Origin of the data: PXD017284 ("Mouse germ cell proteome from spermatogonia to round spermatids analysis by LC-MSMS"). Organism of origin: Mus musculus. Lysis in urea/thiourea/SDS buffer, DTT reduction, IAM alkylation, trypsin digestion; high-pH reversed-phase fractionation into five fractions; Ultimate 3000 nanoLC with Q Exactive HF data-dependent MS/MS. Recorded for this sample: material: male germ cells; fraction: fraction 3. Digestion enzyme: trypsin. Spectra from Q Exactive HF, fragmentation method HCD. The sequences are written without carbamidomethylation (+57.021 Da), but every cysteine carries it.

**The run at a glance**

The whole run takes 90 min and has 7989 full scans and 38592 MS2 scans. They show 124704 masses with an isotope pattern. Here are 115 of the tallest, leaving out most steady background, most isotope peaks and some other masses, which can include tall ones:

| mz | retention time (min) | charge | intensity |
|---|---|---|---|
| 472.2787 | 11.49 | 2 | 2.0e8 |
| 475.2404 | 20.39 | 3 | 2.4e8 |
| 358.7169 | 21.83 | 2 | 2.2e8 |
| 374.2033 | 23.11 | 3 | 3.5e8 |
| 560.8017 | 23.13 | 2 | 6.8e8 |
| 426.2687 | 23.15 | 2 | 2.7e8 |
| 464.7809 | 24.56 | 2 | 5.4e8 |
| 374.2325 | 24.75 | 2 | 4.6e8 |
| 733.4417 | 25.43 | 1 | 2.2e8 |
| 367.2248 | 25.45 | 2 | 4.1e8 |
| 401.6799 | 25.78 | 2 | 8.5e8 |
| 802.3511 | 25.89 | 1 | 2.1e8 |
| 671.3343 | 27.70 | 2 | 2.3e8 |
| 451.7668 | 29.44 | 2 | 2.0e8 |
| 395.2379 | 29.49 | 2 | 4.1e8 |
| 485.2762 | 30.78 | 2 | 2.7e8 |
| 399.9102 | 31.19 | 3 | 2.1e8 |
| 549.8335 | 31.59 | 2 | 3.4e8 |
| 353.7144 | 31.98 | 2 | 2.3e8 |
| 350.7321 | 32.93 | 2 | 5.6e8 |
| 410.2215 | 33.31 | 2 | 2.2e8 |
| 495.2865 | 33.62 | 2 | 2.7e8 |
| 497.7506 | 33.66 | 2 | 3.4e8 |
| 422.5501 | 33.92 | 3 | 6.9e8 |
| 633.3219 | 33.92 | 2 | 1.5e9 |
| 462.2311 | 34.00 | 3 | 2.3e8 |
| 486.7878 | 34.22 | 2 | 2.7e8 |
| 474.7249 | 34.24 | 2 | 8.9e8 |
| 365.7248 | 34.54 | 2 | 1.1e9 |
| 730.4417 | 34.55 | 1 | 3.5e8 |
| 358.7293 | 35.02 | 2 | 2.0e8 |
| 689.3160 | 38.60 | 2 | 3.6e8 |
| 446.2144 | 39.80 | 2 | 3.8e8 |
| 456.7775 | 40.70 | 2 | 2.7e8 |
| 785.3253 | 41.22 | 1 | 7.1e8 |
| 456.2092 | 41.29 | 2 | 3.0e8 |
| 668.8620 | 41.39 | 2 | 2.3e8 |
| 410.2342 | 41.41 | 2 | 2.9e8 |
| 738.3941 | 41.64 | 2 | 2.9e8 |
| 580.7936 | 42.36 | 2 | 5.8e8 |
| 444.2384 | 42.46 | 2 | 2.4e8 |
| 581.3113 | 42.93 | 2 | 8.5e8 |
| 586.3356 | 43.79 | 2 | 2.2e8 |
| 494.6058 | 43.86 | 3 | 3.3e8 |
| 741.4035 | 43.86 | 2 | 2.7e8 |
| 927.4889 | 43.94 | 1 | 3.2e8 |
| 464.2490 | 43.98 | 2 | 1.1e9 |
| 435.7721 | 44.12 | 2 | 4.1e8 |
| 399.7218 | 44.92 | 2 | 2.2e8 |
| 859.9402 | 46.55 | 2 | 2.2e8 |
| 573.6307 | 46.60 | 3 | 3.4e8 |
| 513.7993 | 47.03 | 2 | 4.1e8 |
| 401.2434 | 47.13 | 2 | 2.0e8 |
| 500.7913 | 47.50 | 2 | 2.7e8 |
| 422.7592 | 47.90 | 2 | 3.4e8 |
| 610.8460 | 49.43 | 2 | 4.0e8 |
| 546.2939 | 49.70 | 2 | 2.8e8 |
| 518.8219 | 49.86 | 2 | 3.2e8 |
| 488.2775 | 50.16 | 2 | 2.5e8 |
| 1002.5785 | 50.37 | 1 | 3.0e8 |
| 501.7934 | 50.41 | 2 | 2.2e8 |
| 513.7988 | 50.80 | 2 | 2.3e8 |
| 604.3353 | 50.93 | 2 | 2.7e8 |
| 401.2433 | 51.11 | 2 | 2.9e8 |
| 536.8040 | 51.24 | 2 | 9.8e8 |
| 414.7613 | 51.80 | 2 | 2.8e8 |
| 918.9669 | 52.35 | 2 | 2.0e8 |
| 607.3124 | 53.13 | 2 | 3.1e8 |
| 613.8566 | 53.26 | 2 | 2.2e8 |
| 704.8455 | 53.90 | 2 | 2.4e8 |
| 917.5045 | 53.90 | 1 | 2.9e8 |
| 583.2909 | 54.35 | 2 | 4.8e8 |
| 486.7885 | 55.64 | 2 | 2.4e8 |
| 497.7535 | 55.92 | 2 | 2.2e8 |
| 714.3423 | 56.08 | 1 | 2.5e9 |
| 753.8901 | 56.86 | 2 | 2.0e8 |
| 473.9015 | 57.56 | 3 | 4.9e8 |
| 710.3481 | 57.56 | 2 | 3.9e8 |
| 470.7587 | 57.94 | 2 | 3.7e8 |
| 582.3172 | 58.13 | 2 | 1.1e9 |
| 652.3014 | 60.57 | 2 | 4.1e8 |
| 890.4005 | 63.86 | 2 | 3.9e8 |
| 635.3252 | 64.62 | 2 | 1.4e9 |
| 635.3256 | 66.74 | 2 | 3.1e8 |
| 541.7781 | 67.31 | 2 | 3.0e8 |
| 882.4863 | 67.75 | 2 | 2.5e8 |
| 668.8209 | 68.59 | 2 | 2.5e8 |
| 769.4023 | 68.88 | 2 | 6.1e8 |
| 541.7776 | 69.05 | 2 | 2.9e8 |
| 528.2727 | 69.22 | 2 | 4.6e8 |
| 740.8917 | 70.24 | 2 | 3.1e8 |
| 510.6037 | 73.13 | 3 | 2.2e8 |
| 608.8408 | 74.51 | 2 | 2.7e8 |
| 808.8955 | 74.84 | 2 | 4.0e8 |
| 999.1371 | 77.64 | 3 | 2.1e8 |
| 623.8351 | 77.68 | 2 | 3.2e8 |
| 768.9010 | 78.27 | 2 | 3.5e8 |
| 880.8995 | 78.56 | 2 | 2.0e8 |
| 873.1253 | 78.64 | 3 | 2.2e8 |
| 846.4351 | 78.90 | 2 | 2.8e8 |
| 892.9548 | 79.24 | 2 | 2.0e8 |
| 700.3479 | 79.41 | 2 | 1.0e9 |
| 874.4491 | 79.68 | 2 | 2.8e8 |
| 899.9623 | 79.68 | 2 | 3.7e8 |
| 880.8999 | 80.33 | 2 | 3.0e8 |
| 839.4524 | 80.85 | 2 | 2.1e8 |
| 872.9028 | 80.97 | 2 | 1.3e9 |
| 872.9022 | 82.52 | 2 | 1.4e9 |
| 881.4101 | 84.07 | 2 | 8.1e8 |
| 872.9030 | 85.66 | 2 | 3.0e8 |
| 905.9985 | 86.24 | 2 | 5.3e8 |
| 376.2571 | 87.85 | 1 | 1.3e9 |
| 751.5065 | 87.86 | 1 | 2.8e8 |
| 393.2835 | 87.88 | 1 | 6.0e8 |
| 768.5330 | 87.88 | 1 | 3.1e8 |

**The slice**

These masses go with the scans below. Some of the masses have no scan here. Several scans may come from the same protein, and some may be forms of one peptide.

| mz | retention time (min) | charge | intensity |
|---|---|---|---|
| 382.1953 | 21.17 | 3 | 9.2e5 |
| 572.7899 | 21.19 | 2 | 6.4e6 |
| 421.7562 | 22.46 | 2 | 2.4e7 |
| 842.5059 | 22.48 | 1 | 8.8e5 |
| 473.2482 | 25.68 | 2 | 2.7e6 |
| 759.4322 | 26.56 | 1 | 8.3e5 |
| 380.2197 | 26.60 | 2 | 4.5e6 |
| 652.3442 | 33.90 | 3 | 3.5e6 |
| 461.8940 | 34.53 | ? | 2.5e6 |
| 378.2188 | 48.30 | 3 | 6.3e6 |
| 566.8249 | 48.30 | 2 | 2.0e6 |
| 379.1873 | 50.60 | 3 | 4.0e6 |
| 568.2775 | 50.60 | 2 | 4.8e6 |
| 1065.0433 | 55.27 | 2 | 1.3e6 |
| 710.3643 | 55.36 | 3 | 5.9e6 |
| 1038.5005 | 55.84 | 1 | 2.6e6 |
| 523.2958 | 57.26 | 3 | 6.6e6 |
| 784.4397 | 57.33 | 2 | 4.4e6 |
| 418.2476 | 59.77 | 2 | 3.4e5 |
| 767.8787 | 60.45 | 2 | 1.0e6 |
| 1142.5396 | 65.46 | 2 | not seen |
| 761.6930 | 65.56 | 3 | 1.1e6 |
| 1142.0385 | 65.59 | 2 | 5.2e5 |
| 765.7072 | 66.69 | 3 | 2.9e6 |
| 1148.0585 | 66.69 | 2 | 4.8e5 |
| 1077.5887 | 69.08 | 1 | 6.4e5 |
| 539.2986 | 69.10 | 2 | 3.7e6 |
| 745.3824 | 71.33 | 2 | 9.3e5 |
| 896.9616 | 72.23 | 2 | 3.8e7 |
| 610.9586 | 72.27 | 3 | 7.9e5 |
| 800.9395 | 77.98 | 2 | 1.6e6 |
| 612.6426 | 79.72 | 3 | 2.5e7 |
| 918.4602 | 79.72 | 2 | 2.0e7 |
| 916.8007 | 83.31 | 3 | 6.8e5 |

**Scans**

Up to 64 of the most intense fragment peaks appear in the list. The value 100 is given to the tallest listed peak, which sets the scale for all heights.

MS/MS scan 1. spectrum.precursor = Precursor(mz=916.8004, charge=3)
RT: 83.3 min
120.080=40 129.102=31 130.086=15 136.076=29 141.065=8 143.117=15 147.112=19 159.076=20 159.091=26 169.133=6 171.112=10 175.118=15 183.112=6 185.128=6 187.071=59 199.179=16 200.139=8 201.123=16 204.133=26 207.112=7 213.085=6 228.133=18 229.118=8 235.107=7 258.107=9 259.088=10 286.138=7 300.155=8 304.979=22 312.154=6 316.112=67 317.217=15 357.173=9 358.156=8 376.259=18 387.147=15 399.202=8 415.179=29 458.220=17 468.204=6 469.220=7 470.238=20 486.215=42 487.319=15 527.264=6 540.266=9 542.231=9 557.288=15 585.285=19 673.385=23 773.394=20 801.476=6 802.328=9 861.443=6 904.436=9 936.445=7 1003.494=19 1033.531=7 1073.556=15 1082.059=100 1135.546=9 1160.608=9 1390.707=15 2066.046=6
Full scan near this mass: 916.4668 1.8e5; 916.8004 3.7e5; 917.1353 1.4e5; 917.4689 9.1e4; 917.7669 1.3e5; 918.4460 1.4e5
Call: GEEVAVPPGFAGFVMVTEEKGEGLIGK via the M+1 peak
Estimated confidence: 99%
From: Ribonuclease H2 subunit C (Rnaseh2c, Q9CQ18)
Peak labels: 147.112: y1, 204.133: y2, 317.217: y3, 487.319: y5, 673.385: y7, 801.476: y8, 1160.608: y11, 1390.707: y13, 2066.046: y20, 1033.531: y20++, 1082.059: y21++, 187.071: b2, 316.112: b3, 415.179: b4, 486.215: b5, 585.285: b6, 129.102: y1-H2O, 130.086: y1-NH3, 468.204: b5-H2O, 159.076: a2, 458.220: a5, 557.288: a6, 143.117: int(VA-CO), 171.112: int(VA), 183.112: int(VT-H2O), 201.123: int(VT), 229.118: int(EV), 300.155: int(EVA), 357.173: int(GEGL), 358.156: int(EEV), 399.202: int(PPGF), 470.238: int(PPGFA), 120.080: F immonium

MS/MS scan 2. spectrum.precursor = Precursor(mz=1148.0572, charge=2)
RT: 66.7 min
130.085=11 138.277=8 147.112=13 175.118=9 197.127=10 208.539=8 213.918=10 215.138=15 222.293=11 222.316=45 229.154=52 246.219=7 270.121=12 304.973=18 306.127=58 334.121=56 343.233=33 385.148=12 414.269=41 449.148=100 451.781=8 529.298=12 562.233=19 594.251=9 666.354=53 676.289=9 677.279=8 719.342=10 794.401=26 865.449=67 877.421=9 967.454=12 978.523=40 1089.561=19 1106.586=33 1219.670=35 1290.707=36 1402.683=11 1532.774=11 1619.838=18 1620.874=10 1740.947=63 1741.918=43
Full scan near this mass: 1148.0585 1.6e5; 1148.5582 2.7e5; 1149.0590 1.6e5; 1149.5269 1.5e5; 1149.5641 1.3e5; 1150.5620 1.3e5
Call: M[Oxidation]WDLNSNQAIQIAQHDAPVK
Estimated confidence: 99%
From: mRNA export factor (Rae1, Q8C570)
Peak labels: 147.112: y1, 343.233: y3, 414.269: y4, 529.298: y5, 666.354: y6, 794.401: y7, 865.449: y8, 978.523: y9, 1106.586: y10, 1219.670: y11, 1290.707: y12, 1619.838: y15, 334.121: b2, 449.148: b3, 562.233: b4, 676.289: b5, 130.085: y1-NH3, 229.154: y2-NH3, 1089.561: y10-NH3, 270.121: b2-CH4SO, 385.148: b3-CH4SO, 306.127: a2, 197.127: int(PV)

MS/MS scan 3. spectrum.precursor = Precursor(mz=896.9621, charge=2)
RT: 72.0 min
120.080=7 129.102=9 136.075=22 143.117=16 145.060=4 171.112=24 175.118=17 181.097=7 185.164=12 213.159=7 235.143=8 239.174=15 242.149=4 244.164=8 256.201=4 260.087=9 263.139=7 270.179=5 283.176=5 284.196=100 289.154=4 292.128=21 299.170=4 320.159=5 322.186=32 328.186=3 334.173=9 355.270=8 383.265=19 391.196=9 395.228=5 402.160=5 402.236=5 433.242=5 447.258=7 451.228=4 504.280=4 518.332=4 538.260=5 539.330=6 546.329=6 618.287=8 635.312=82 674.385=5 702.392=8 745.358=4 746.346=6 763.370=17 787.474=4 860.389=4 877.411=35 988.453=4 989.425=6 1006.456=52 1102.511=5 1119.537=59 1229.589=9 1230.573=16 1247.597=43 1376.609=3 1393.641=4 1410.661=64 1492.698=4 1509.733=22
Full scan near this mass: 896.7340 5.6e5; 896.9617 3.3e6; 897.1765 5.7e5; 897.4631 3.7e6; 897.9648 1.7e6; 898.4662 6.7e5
Call: GLIVYQLENQPSEFR
Estimated confidence: 99%
From: mRNA export factor (Rae1, Q8C570)
Peak labels: 175.118: y1, 322.186: y2, 451.228: y3, 538.260: y4, 635.312: y5, 763.370: y6, 877.411: y7, 1006.456: y8, 1119.537: y9, 1247.597: y10, 1410.661: y11, 1509.733: y12, 171.112: b2, 284.196: b3, 383.265: b4, 546.329: b5, 674.385: b6, 787.474: b7, 618.287: y5-NH3, 745.358: y6-H2O, 746.346: y6-NH3, 860.389: y7-NH3, 988.453: y8-H2O, 989.425: y8-NH3, 1102.511: y9-NH3, 1229.589: y10-H2O, 1230.573: y10-NH3, 1393.641: y11-NH3, 1492.698: y12-NH3, 143.117: a2, 256.201: a3, 355.270: a4, 518.332: a5, 185.164: int(IV-CO), 213.159: int(IV), 235.143: int(VY-CO), 242.149: int(QL), 263.139: int(VY), 292.128: int(YQ), 391.196: int(VYQ), 504.280: int(IVYQ), 120.080: F immonium, 136.075: Y immonium

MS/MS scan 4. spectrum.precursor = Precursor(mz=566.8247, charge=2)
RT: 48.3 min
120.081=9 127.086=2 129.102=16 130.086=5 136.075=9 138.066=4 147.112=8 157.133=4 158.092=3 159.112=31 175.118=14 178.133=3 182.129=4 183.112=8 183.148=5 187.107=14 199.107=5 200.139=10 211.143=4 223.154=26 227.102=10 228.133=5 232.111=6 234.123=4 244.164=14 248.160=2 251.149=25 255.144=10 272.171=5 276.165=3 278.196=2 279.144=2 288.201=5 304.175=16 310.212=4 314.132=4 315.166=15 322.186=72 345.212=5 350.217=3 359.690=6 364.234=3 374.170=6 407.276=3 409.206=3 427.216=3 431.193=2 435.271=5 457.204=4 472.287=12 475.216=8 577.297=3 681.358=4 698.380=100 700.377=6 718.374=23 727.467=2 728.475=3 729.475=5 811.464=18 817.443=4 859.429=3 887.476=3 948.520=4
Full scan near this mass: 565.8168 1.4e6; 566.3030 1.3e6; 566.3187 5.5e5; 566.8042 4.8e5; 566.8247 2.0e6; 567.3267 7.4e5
Call: ALHIPESLPR
Estimated confidence: 99%
From: Lysosomal protective protein (Ctsa, P16675)
Peak labels: 175.118: y1, 272.171: y2, 472.287: y4, 698.380: y6, 811.464: y7, 948.520: y8, 322.186: b3, 435.271: b4, 158.092: y1-NH3, 255.144: y2-NH3, 681.358: y6-NH3, 304.175: b3-H2O, 157.133: a2, 407.276: a4, 183.148: int(IP-CO), 199.107: int(PE-CO), 211.143: int(IP), 223.154: int(LH-CO), 227.102: int(PE), 251.149: int(LH), 314.132: int(PES), 364.234: int(LHI), 427.216: int(IPES)

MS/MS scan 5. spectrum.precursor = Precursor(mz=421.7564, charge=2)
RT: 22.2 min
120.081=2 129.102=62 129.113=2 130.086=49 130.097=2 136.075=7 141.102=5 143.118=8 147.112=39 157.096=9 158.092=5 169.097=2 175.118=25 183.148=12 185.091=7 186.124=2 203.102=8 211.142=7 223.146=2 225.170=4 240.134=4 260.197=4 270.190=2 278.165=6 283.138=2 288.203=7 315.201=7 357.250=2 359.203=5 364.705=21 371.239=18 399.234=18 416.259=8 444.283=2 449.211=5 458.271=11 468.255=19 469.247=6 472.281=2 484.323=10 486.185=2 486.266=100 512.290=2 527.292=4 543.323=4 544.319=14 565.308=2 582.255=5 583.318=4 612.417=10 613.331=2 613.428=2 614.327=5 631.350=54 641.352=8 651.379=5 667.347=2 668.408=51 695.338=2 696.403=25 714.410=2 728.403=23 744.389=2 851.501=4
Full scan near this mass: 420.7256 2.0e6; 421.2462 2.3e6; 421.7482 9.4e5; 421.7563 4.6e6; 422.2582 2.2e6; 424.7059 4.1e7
Call: RIESPLK
Estimated confidence: 99%
From: mRNA export factor (Rae1, Q8C570)
Peak labels: 147.112: y1, 260.197: y2, 357.250: y3, 444.283: y4, 270.190: b2, 399.234: b3, 486.266: b4, 583.318: b5, 696.403: b6, 129.102: y1-H2O, 130.086: y1-NH3, 468.255: b4-H2O, 565.308: b5-H2O, 129.113: a1, 371.239: a3, 458.271: a4, 668.408: a6, 157.096: int(SP-CO), 183.148: int(PL-CO), 185.091: int(SP), 211.142: int(PL)

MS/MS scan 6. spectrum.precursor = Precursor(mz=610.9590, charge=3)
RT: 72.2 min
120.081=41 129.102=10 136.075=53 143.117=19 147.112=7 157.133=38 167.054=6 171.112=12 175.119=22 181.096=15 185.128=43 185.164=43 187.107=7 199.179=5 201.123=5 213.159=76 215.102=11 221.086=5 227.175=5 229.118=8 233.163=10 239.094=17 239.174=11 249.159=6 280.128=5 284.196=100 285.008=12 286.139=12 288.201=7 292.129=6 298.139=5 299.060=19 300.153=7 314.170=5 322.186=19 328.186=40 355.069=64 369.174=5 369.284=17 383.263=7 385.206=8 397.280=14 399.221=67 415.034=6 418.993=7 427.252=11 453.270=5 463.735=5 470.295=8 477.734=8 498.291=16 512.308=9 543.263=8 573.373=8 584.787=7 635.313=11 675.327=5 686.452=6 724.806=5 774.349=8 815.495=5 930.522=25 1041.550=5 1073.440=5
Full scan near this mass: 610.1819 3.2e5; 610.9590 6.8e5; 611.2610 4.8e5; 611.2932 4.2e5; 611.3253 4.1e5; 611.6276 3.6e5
Call: GLIVYQLENQPSEFR with a calcium ion in place of two protons (+37.947 Da) (unlocalised)
Estimated confidence: 40%
From: mRNA export factor (Rae1, Q8C570), if the peptide is right
Peak labels: 175.119: y1, 322.186: y2, 635.313: y5, 724.806: y11++, 774.349: y12++, 171.112: b2, 284.196: b3, 383.263: b4, 143.117: a2, 120.081: F immonium, 136.075: Y immonium

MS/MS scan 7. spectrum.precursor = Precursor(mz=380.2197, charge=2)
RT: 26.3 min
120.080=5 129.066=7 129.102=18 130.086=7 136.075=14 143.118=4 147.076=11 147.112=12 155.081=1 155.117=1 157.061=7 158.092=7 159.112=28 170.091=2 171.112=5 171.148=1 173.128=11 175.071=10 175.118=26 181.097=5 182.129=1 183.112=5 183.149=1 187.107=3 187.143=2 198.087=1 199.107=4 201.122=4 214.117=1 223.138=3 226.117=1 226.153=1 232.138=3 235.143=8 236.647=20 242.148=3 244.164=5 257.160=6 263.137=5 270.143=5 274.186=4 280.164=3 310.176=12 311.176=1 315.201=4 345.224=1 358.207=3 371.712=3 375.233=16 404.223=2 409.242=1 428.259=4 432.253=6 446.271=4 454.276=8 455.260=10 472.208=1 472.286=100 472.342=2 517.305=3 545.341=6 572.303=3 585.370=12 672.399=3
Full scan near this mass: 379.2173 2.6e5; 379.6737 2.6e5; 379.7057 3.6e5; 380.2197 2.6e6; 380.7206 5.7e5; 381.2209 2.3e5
Call: SSLPTVR
Estimated confidence: 99%
From: Condensin complex subunit 1 (Ncapd2, Q8K2Z4)
Peak labels: 175.118: y1, 274.186: y2, 375.233: y3, 472.286: y4, 236.647: y4++, 585.370: y5, 672.399: y6, 175.071: b2, 158.092: y1-NH3, 257.160: y2-NH3, 358.207: y3-NH3, 454.276: y4-H2O, 455.260: y4-NH3, 157.061: b2-H2O, 270.143: b3-H2O, 147.076: a2, 171.112: int(PT-CO), 173.128: int(SL-CO), 181.097: int(PT-H2O), 183.112: int(SL-H2O), 199.107: int(PT), 201.122: int(SL)

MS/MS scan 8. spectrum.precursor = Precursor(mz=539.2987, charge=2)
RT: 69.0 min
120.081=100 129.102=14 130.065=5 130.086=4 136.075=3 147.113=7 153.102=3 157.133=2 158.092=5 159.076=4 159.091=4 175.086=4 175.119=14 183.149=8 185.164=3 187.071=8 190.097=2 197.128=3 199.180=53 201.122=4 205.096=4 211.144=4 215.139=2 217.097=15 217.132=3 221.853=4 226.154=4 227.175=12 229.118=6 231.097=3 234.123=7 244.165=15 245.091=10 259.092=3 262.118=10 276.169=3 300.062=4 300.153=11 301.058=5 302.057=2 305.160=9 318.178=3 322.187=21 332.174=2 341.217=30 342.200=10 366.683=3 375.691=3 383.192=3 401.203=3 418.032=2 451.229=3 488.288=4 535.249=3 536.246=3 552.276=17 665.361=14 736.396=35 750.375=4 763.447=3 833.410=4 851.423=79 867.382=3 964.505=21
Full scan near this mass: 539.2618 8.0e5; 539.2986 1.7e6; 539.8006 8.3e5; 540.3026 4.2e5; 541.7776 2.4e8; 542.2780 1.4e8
Call: ILDALTEFR
Estimated confidence: 99%
From: Folliculin-interacting protein 1 (Fnip1, Q68FD7)
Peak labels: 175.119: y1, 322.187: y2, 451.229: y3, 552.276: y4, 665.361: y5, 736.396: y6, 851.423: y7, 964.505: y8, 227.175: b2, 342.200: b3, 158.092: y1-NH3, 305.160: y2-NH3, 535.249: y4-NH3, 833.410: y7-H2O, 199.180: a2, 159.076: int(DA-CO), 187.071: int(DA), 197.128: int(LT-H2O), 201.122: int(LD-CO), 215.139: int(LT), 229.118: int(LD), 231.097: int(TE), 300.153: int(LDA), 401.203: int(DALT), 120.081: F immonium

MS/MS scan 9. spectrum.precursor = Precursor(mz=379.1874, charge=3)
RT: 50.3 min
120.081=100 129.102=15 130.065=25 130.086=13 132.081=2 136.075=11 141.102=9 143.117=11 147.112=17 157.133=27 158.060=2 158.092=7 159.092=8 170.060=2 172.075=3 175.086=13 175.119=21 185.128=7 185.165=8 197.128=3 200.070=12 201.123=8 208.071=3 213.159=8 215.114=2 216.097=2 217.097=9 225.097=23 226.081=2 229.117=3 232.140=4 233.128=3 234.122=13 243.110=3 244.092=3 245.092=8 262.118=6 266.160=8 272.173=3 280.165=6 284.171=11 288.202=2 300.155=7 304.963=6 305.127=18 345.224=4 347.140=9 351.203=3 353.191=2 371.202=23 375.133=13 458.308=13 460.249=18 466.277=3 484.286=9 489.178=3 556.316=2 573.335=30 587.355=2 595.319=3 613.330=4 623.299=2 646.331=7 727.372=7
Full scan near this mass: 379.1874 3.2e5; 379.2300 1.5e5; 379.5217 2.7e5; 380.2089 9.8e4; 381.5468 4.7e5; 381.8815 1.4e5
Call: NFFNELSHK
Estimated confidence: 99%
From: Condensin complex subunit 1 (Ncapd2, Q8K2Z4)
Peak labels: 147.112: y1, 284.171: y2, 371.202: y3, 484.286: y4, 613.330: y5, 727.372: y6, 262.118: b2, 129.102: y1-H2O, 130.086: y1-NH3, 266.160: y2-H2O, 353.191: y3-H2O, 466.277: y4-H2O, 595.319: y5-H2O, 245.092: b2-NH3, 234.122: a2, 120.081: F immonium

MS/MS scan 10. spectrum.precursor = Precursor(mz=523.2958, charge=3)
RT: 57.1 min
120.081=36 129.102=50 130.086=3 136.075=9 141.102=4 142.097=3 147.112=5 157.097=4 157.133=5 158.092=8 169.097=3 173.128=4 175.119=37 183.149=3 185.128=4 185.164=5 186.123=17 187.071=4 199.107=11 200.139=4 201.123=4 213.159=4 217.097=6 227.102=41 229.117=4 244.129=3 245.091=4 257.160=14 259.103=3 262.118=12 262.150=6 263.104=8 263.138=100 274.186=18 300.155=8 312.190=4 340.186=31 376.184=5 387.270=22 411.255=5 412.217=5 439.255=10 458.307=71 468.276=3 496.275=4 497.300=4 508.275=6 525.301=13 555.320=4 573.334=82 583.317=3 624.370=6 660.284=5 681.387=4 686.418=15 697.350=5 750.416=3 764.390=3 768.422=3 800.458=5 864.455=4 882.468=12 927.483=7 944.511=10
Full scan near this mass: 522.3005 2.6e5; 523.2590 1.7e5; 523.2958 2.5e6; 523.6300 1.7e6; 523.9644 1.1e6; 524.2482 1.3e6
Call: GKPEIVGSNLDALVR
Estimated confidence: 99%
From: Condensin complex subunit 1 (Ncapd2, Q8K2Z4)
Peak labels: 175.119: y1, 274.186: y2, 387.270: y3, 458.307: y4, 573.334: y5, 686.418: y6, 800.458: y7, 944.511: y9, 186.123: b2, 412.217: b4, 525.301: b5, 624.370: b6, 681.387: b7, 768.422: b8, 882.468: b9, 158.092: y1-NH3, 257.160: y2-NH3, 555.320: y5-H2O, 927.483: y9-NH3, 169.097: b2-NH3, 508.275: b5-NH3, 750.416: b8-H2O, 864.455: b9-H2O, 129.102: int(VG-CO), 157.097: int(VG), 157.133: int(AL-CO), 185.128: int(AL), 185.164: int(IV-CO), 187.071: int(DA), 199.107: int(PE-CO), 201.123: int(LD-CO), 213.159: int(IV), 227.102: int(PE), 229.117: int(LD), 244.129: int(VGS), 259.103: int(GSN), 300.155: int(LDA), 340.186: int(PEI), 439.255: int(PEIV), 496.275: int(PEIVG)

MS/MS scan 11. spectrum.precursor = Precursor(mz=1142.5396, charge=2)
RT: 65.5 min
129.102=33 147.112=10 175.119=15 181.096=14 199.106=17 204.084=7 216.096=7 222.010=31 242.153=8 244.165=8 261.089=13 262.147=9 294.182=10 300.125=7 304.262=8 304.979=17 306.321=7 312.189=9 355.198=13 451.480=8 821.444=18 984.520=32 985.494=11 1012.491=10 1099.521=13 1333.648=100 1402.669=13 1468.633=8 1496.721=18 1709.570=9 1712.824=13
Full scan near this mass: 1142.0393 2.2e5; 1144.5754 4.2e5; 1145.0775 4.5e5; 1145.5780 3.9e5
Call: MEPTLSQYPHDYPYSLVSR via the M+1 peak
Estimated confidence: 90%
From: Transmembrane protein 214 (Tmem214, Q8BM55)
Peak labels: 175.119: y1, 262.147: y2, 821.444: y7, 984.520: y8, 1099.521: y9, 1333.648: y11, 1496.721: y12, 261.089: b2, 181.096: int(PT-H2O), 199.106: int(PT), 216.096: int(SQ), 294.182: int(PTL-H2O), 312.189: int(PTL)

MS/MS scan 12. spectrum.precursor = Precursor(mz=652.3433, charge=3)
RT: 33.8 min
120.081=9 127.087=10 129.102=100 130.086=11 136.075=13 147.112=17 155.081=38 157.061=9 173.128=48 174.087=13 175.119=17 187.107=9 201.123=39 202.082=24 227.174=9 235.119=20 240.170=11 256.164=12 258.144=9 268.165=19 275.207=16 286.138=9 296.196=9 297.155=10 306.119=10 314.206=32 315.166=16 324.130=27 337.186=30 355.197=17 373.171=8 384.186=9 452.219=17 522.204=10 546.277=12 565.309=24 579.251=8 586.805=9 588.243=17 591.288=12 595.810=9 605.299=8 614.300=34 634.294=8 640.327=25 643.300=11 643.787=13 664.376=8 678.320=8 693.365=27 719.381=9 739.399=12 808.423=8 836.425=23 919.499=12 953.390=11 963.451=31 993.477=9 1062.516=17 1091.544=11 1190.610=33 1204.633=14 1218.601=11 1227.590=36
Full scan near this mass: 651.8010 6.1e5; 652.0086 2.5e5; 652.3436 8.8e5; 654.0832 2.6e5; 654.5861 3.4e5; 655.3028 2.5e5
Call: NSLSILVPHGDKESSDKK via the M+1 peak
Estimated confidence: 90%
From: Folliculin-interacting protein 1 (Fnip1, Q68FD7)
Peak labels: 147.112: y1, 275.207: y2, 993.477: y9, 1227.590: y11, 614.300: y11++, 202.082: b2, 315.166: b3, 129.102: y1-H2O, 130.086: y1-NH3, 187.107: y3-NH3++, 605.299: y11-H2O++, 297.155: b3-H2O, 384.186: b4-H2O, 174.087: a2, 296.196: int(LSI-H2O), 314.206: int(LSI), 373.171: int(DKE)

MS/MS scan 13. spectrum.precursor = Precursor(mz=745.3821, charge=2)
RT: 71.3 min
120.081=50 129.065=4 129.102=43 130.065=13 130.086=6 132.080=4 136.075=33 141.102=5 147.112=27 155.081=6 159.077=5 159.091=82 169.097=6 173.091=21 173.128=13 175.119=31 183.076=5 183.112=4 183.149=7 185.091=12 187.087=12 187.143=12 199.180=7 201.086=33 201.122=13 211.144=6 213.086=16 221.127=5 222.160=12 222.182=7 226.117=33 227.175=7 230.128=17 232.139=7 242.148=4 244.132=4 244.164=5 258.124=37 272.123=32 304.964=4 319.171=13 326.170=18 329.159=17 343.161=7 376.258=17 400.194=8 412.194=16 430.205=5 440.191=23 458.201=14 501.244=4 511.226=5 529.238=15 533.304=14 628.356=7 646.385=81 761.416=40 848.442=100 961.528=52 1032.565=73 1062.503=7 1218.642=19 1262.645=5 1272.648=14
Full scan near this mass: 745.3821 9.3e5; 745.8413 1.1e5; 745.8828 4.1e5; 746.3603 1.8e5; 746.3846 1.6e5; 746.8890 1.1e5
Call: unknown

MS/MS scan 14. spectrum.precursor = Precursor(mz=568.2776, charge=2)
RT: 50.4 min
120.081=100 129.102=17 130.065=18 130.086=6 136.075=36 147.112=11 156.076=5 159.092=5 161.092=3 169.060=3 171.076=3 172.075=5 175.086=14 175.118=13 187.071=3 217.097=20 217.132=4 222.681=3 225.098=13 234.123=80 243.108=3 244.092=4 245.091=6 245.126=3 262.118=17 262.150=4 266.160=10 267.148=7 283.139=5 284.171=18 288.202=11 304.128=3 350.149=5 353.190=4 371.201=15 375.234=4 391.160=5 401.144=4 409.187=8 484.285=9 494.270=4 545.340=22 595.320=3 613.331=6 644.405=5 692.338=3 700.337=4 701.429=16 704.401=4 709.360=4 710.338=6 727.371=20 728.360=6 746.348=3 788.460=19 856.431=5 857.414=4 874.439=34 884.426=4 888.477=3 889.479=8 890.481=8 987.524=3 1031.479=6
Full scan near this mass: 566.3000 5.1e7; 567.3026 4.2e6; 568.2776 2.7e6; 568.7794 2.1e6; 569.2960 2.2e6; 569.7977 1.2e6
The same neutral mass as scan 9, in a different charge state and at about the same time. Recurring here: scan 9's b2, y1, y2, y3, y4, y5 and y6.
Call: NFFNELSHK
Estimated confidence: 99%
From: Condensin complex subunit 1 (Ncapd2, Q8K2Z4)
Peak labels: 147.112: y1, 284.171: y2, 371.201: y3, 484.285: y4, 613.331: y5, 727.371: y6, 874.439: y7, 262.118: b2, 409.187: b3, 129.102: y1-H2O, 130.086: y1-NH3, 266.160: y2-H2O, 267.148: y2-NH3, 353.190: y3-H2O, 595.320: y5-H2O, 709.360: y6-H2O, 710.338: y6-NH3, 856.431: y7-H2O, 857.414: y7-NH3, 245.091: b2-NH3, 234.123: a2, 225.098: int(SH), 244.092: int(NE), 391.160: int(FNE), 120.081: F immonium

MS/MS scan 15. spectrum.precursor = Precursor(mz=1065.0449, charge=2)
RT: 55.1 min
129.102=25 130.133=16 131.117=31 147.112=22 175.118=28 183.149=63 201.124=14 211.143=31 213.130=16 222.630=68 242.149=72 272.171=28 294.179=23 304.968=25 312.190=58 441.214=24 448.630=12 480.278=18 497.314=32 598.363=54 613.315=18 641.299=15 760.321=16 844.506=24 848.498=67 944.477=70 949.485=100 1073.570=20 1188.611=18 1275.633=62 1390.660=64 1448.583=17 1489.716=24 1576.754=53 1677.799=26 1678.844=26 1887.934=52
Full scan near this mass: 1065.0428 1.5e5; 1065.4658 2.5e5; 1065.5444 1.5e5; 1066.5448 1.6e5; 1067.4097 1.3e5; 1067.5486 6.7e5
Call: LQPLTSVDSDNDFVTPKPR
Estimated confidence: 99%
From: Condensin complex subunit 1 (Ncapd2, Q8K2Z4)
Peak labels: 175.118: y1, 272.171: y2, 497.314: y4, 598.363: y5, 844.506: y7, 1073.570: y9, 1188.611: y10, 1275.633: y11, 1390.660: y12, 1489.716: y13, 1576.754: y14, 1677.799: y15, 1887.934: y17, 944.477: y17++, 242.149: b2, 183.149: int(PL-CO), 201.124: int(VT), 211.143: int(PL), 294.179: int(PLT-H2O), 312.190: int(PLT), 613.315: int(PLTSVD)

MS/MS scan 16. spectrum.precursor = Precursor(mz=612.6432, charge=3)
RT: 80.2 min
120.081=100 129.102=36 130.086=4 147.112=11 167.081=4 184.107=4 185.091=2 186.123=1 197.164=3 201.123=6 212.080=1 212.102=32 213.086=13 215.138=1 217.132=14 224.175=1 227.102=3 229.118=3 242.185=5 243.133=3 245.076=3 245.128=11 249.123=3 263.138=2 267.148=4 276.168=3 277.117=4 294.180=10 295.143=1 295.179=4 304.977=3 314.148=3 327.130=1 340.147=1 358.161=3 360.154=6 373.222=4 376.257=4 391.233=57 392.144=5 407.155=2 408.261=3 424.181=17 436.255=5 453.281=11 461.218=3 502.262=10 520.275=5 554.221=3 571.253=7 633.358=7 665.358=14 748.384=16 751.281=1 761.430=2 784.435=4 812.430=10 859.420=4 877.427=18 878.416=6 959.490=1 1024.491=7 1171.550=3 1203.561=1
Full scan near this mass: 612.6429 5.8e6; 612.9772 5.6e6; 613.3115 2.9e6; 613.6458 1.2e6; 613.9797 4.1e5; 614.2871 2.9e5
Call: KIPNPDFFEDLEPFK
Estimated confidence: 99%
From: Calnexin (Canx, P35564)
Peak labels: 147.112: y1, 294.180: y2, 391.233: y3, 520.275: y4, 633.358: y5, 748.384: y6, 877.427: y7, 1024.491: y8, 242.185: b2, 453.281: b4, 665.358: b6, 812.430: b7, 959.490: b8, 1203.561: b10, 129.102: y1-H2O, 130.086: y1-NH3, 276.168: y2-H2O, 373.222: y3-H2O, 502.262: y4-H2O, 859.420: y7-H2O, 224.175: b2-H2O, 436.255: b4-NH3, 784.435: a7, 184.107: int(PN-CO), 185.091: int(PD-CO), 201.123: int(DL-CO), 212.102: int(PN), 213.086: int(PD), 215.138: int(LE-CO), 217.132: int(PF-CO), 227.102: int(EP), 229.118: int(DL), 243.133: int(LE), 245.076: int(ED), 245.128: int(PF), 249.123: int(FE-CO), 267.148: int(FF-CO), 277.117: int(FE), 295.143: int(FF), 327.130: int(NPD), 340.147: int(EDL-H2O), 358.161: int(EDL), 360.154: int(PDF), 392.144: int(FED), 424.181: int(PNPD), 120.081: F immonium

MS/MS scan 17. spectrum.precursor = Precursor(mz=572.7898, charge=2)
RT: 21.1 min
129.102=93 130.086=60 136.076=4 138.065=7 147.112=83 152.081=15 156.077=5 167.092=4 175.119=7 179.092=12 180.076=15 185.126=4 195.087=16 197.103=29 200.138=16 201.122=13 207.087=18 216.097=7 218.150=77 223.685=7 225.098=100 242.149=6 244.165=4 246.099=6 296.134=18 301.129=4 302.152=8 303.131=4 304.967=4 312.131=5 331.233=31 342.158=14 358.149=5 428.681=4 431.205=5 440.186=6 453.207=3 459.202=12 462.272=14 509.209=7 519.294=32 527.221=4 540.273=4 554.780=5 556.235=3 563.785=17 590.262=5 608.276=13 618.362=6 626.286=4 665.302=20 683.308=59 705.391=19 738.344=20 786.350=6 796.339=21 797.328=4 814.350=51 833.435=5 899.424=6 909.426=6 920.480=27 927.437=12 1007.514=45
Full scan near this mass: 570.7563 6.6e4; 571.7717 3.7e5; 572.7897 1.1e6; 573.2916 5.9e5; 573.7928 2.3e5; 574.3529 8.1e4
Call: HSSQSVGMLAK
Estimated confidence: 99%
From: Folliculin-interacting protein 1 (Fnip1, Q68FD7)
Peak labels: 147.112: y1, 218.150: y2, 331.233: y3, 462.272: y4, 519.294: y5, 618.362: y6, 705.391: y7, 920.480: y9, 1007.514: y10, 225.098: b2, 312.131: b3, 440.186: b4, 527.221: b5, 626.286: b6, 683.308: b7, 342.158: b7++, 814.350: b8, 927.437: b9, 129.102: y1-H2O, 130.086: y1-NH3, 200.138: y2-H2O, 201.122: y2-NH3, 207.087: b2-H2O, 509.209: b5-H2O, 608.276: b6-H2O, 665.302: b7-H2O, 796.339: b8-H2O, 797.328: b8-NH3, 909.426: b9-H2O, 197.103: a2, 786.350: a8, 563.785: precursor-H2O++, 185.126: int(LA), 216.097: int(SQ), 302.152: int(GML), 303.131: int(SSQ)

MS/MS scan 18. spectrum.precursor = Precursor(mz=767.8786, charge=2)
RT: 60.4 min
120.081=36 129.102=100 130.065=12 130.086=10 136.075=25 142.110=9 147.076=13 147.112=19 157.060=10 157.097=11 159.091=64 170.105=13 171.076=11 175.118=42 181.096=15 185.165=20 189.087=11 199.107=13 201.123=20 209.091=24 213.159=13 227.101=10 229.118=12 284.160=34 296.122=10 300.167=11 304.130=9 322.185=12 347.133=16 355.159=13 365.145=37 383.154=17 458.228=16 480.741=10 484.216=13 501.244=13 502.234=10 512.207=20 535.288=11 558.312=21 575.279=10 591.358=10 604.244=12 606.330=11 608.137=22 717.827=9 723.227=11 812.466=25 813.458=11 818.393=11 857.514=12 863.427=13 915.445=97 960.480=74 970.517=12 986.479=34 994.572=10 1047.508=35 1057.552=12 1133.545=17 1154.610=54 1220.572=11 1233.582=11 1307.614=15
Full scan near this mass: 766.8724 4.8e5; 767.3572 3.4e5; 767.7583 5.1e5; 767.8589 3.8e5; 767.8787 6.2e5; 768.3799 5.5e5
Call: TSLWSPGAEAGTMVK
Estimated confidence: 99%
From: Dead end protein homolog 1 (Dnd1, Q6VY05)
Peak labels: 147.112: y1, 535.288: y5, 606.330: y6, 863.427: y9, 960.480: y10, 480.741: y10++, 1047.508: y11, 1233.582: y12, 189.087: b2, 575.279: b5, 129.102: y1-H2O, 130.086: y1-NH3, 171.076: b2-H2O, 284.160: b3-H2O, 355.159: int(PGAE), 159.091: W immonium
Probably co-isolated: EPSSFAPMEHVFR (2+), giving 175.118: y1, 227.101: b2, 322.185: y2, 558.312: y4, 818.393: y6, 915.445: y7, 986.479: y8, 1133.545: y9, 1307.614: y11

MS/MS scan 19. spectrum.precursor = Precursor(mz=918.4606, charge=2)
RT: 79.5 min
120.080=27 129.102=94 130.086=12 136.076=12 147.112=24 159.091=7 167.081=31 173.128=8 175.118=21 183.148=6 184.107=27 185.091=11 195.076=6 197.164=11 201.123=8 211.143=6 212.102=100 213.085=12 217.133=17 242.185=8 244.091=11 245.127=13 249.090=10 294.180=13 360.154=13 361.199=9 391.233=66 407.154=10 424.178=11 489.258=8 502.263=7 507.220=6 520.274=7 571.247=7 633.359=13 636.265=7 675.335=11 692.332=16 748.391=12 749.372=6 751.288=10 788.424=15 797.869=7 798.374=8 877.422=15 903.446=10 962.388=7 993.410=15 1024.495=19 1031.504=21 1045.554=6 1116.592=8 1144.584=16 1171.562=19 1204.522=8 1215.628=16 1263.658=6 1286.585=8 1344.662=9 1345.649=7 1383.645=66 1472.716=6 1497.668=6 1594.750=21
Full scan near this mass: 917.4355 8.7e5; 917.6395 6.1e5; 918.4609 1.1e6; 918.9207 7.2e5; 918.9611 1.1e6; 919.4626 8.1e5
The same neutral mass as scan 16, at another charge. The peaks in common include that scan's y1, y2, y3, y4, y5, y6, y7 and y8.
Call: KIPNPDFFEDLEPFK
Estimated confidence: 99%
From: Calnexin (Canx, P35564)
Peak labels: 147.112: y1, 294.180: y2, 391.233: y3, 520.274: y4, 633.359: y5, 748.391: y6, 877.422: y7, 1024.495: y8, 1171.562: y9, 1286.585: y10, 1383.645: y11, 692.332: y11++, 1497.668: y12, 1594.750: y13, 797.869: y13++, 242.185: b2, 129.102: y1-H2O, 130.086: y1-NH3, 502.263: y4-H2O, 360.154: int(PDF), 424.178: int(PNPD), 507.220: int(PDFF), 571.247: int(PNPDF), 636.265: int(PDFFE), 751.288: int(PDFFED), 120.080: F immonium, 798.374: y13++ isotope

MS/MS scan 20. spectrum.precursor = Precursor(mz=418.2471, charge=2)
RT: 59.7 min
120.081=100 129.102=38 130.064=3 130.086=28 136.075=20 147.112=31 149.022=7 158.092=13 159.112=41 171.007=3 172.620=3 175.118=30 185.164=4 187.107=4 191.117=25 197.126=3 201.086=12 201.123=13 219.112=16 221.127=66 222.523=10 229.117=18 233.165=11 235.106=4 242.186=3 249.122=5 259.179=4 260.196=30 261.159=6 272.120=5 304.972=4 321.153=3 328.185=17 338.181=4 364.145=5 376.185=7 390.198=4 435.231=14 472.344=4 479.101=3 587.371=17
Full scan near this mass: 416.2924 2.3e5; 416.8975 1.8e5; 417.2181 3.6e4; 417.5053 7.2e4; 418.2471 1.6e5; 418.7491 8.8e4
Call: TFDLVLK
Estimated confidence: 90%
From: DENN domain-containing protein 1B (Dennd1b, Q3U1T9)
Peak labels: 147.112: y1, 260.196: y2, 472.344: y4, 587.371: y5, 249.122: b2, 364.145: b3, 129.102: y1-H2O, 130.086: y1-NH3, 242.186: y2-H2O, 221.127: a2, 201.123: int(DL-CO), 229.117: int(DL), 328.185: int(DLV), 376.185: int(FDL), 120.081: F immonium

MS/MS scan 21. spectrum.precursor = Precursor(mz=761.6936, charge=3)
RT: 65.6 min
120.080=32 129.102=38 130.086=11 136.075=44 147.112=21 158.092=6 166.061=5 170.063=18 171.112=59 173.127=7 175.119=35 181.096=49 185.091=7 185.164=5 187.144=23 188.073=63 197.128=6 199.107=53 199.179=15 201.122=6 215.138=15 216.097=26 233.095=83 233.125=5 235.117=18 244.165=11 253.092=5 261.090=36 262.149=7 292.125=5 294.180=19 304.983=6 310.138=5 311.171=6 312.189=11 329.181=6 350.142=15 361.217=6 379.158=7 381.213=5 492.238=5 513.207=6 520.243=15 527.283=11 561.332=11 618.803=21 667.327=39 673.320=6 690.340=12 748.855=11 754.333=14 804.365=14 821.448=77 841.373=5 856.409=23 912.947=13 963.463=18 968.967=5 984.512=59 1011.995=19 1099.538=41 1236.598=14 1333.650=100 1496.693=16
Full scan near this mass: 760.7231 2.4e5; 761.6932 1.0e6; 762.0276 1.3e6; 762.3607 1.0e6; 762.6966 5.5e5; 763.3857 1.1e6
Call: MEPTLSQYPHDYPYSLVSR
Estimated confidence: 99%
From: Transmembrane protein 214 (Tmem214, Q8BM55)
Peak labels: 175.119: y1, 262.149: y2, 361.217: y3, 561.332: y5, 821.448: y7, 984.512: y8, 1099.538: y9, 1236.598: y10, 618.803: y10++, 1333.650: y11, 667.327: y11++, 1496.693: y12, 748.855: y12++, 856.409: y14++, 912.947: y15++, 963.463: y16++, 1011.995: y17++, 261.090: b2, 158.092: y1-NH3, 804.365: y13-NH3++, 233.095: a2, 171.112: int(PT-CO), 173.127: int(LS-CO), 181.096: int(PT-H2O), 187.144: int(TL-CO), 197.128: int(TL-H2O), 199.107: int(PT), 201.122: int(LS), 215.138: int(TL), 216.097: int(SQ), 235.117: int(PH), 253.092: int(HD), 292.125: int(QY), 294.180: int(PTL-H2O), 311.171: int(LSQ-H2O), 312.189: int(PTL), 329.181: int(LSQ), 350.142: int(PHD), 379.158: int(SQY), 513.207: int(YPHD), 527.283: int(PTLSQ), 690.340: int(PTLSQY), 136.075: Y immonium

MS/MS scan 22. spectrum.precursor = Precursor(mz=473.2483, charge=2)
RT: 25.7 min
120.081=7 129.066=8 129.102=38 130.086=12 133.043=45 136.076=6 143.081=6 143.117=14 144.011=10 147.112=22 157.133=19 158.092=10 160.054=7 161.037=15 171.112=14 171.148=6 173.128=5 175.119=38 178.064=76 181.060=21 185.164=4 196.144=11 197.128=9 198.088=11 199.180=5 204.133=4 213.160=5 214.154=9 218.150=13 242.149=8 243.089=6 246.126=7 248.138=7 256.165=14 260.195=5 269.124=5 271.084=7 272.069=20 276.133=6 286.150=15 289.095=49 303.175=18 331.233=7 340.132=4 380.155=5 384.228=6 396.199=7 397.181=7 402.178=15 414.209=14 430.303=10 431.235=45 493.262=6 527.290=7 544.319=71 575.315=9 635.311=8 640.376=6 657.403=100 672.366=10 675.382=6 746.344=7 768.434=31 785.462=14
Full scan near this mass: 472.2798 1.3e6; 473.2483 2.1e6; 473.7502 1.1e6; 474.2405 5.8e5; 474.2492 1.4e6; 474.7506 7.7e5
Call: CQLLQQR
Estimated confidence: 99%
From: Hsp70-binding protein 1 (Hspbp1, Q99P31)
Peak labels: 175.119: y1, 303.175: y2, 431.235: y3, 544.319: y4, 657.403: y5, 785.462: y6, 289.095: b2, 402.178: b3, 158.092: y1-NH3, 286.150: y2-NH3, 414.209: y3-NH3, 527.290: y4-NH3, 640.376: y5-NH3, 768.434: y6-NH3, 271.084: b2-H2O, 272.069: b2-NH3, 133.043: a1, 214.154: int(QL-CO), 242.149: int(QL)

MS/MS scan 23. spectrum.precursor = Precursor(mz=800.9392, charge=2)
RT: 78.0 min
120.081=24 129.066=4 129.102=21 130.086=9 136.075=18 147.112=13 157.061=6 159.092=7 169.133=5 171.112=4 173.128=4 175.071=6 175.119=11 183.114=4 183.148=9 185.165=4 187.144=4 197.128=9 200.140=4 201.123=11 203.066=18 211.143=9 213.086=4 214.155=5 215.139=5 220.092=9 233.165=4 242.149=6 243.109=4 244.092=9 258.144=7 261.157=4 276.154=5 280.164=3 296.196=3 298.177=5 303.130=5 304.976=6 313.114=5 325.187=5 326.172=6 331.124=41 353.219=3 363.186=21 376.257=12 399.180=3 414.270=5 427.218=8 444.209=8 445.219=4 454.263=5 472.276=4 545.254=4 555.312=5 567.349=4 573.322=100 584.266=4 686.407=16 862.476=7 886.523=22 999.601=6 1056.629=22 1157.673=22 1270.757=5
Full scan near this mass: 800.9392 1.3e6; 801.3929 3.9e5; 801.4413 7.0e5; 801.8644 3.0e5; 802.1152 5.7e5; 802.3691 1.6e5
Call: SDQLTGLSLLPLSEK
Estimated confidence: 99%
From: Plectin (Plec, Q9QXS1)
Peak labels: 147.112: y1, 276.154: y2, 363.186: y3, 573.322: y5, 686.407: y6, 886.523: y8, 999.601: y9, 1056.629: y10, 1157.673: y11, 1270.757: y12, 203.066: b2, 331.124: b3, 444.209: b4, 545.254: b5, 129.102: y1-H2O, 130.086: y1-NH3, 258.144: y2-H2O, 555.312: y5-H2O, 313.114: b3-H2O, 584.266: b6-H2O, 175.071: a2, 303.130: a3, 171.112: int(GL), 173.128: int(LS-CO), 183.114: int(LS-H2O), 183.148: int(LP-CO), 187.144: int(LT-CO), 197.128: int(LT-H2O), 201.123: int(LS), 211.143: int(LP), 214.155: int(QL-CO), 215.139: int(LT), 242.149: int(QL), 244.092: int(DQ), 280.164: int(PLS-H2O), 298.177: int(PLS), 427.218: int(PLSE)

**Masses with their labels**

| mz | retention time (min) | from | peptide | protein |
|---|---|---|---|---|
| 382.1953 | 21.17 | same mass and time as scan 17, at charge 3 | HSSQSVGMLAK | Fnip1 |
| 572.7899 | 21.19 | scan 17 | HSSQSVGMLAK | Fnip1 |
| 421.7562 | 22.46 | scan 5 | RIESPLK | Rae1 |
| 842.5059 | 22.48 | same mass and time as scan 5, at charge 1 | RIESPLK | Rae1 |
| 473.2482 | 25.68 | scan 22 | CQLLQQR | Hspbp1 |
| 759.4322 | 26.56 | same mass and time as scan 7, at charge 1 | SSLPTVR | Ncapd2 |
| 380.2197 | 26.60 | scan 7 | SSLPTVR | Ncapd2 |
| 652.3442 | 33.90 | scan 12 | NSLSILVPHGDKESSDKK via the M+1 peak | Fnip1 |
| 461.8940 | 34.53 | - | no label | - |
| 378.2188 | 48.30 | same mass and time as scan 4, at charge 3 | ALHIPESLPR | Ctsa |
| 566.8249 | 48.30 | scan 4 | ALHIPESLPR | Ctsa |
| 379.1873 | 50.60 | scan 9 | NFFNELSHK | Ncapd2 |
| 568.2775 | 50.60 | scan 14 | NFFNELSHK | Ncapd2 |
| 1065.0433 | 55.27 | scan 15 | LQPLTSVDSDNDFVTPKPR | Ncapd2 |
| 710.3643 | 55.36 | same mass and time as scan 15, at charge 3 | LQPLTSVDSDNDFVTPKPR | Ncapd2 |
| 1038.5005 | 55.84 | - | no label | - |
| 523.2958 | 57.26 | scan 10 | GKPEIVGSNLDALVR | Ncapd2 |
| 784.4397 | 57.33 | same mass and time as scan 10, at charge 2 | GKPEIVGSNLDALVR | Ncapd2 |
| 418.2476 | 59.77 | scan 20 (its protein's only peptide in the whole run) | TFDLVLK | Dennd1b (rests on one peptide) |
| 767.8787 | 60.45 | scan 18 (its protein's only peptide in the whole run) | TSLWSPGAEAGTMVK | Dnd1 (rests on one peptide) |
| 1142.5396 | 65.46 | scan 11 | MEPTLSQYPHDYPYSLVSR via the M+1 peak | Tmem214 |
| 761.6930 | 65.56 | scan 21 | MEPTLSQYPHDYPYSLVSR | Tmem214 |
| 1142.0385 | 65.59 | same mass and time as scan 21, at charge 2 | MEPTLSQYPHDYPYSLVSR | Tmem214 |
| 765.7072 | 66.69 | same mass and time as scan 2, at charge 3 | M[Oxidation]WDLNSNQAIQIAQHDAPVK | Rae1 |
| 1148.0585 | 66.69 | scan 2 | M[Oxidation]WDLNSNQAIQIAQHDAPVK | Rae1 |
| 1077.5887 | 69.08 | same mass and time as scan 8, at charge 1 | ILDALTEFR | Fnip1 |
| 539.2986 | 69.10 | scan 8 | ILDALTEFR | Fnip1 |
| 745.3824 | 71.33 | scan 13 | no label | - |
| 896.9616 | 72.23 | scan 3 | GLIVYQLENQPSEFR | Rae1 |
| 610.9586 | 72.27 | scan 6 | GLIVYQLENQPSEFR plus a calcium ion in place of two protons (+37.947 Da), site not determined (only a guess) | Rae1, if the peptide is right |
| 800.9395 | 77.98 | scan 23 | SDQLTGLSLLPLSEK | Plec |
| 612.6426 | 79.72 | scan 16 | KIPNPDFFEDLEPFK | Canx |
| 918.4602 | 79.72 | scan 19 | KIPNPDFFEDLEPFK | Canx |
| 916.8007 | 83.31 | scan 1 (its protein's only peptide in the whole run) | GEEVAVPPGFAGFVMVTEEKGEGLIGK via the M+1 peak | Rnaseh2c (rests on one peptide) |

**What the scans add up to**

- Scans 2, 3 and 5: 3 peptides of mRNA export factor (Rae1, Q8C570). These scans cover residues 112-131 and 191-212 of its 368 residues. Scan 6 may belong here too.
- Scans 7, 9, 10, 14 and 15: 4 peptides of Condensin complex subunit 1 (Ncapd2, Q8K2Z4). These scans cover residues 774-788, 1056-1062, 1141-1149 and 1315-1333 of its 1392 residues.
- Scans 8, 12 and 17: 3 peptides of Folliculin-interacting protein 1 (Fnip1, Q68FD7). These scans cover residues 393-401, 485-495 and 906-923 of its 1165 residues.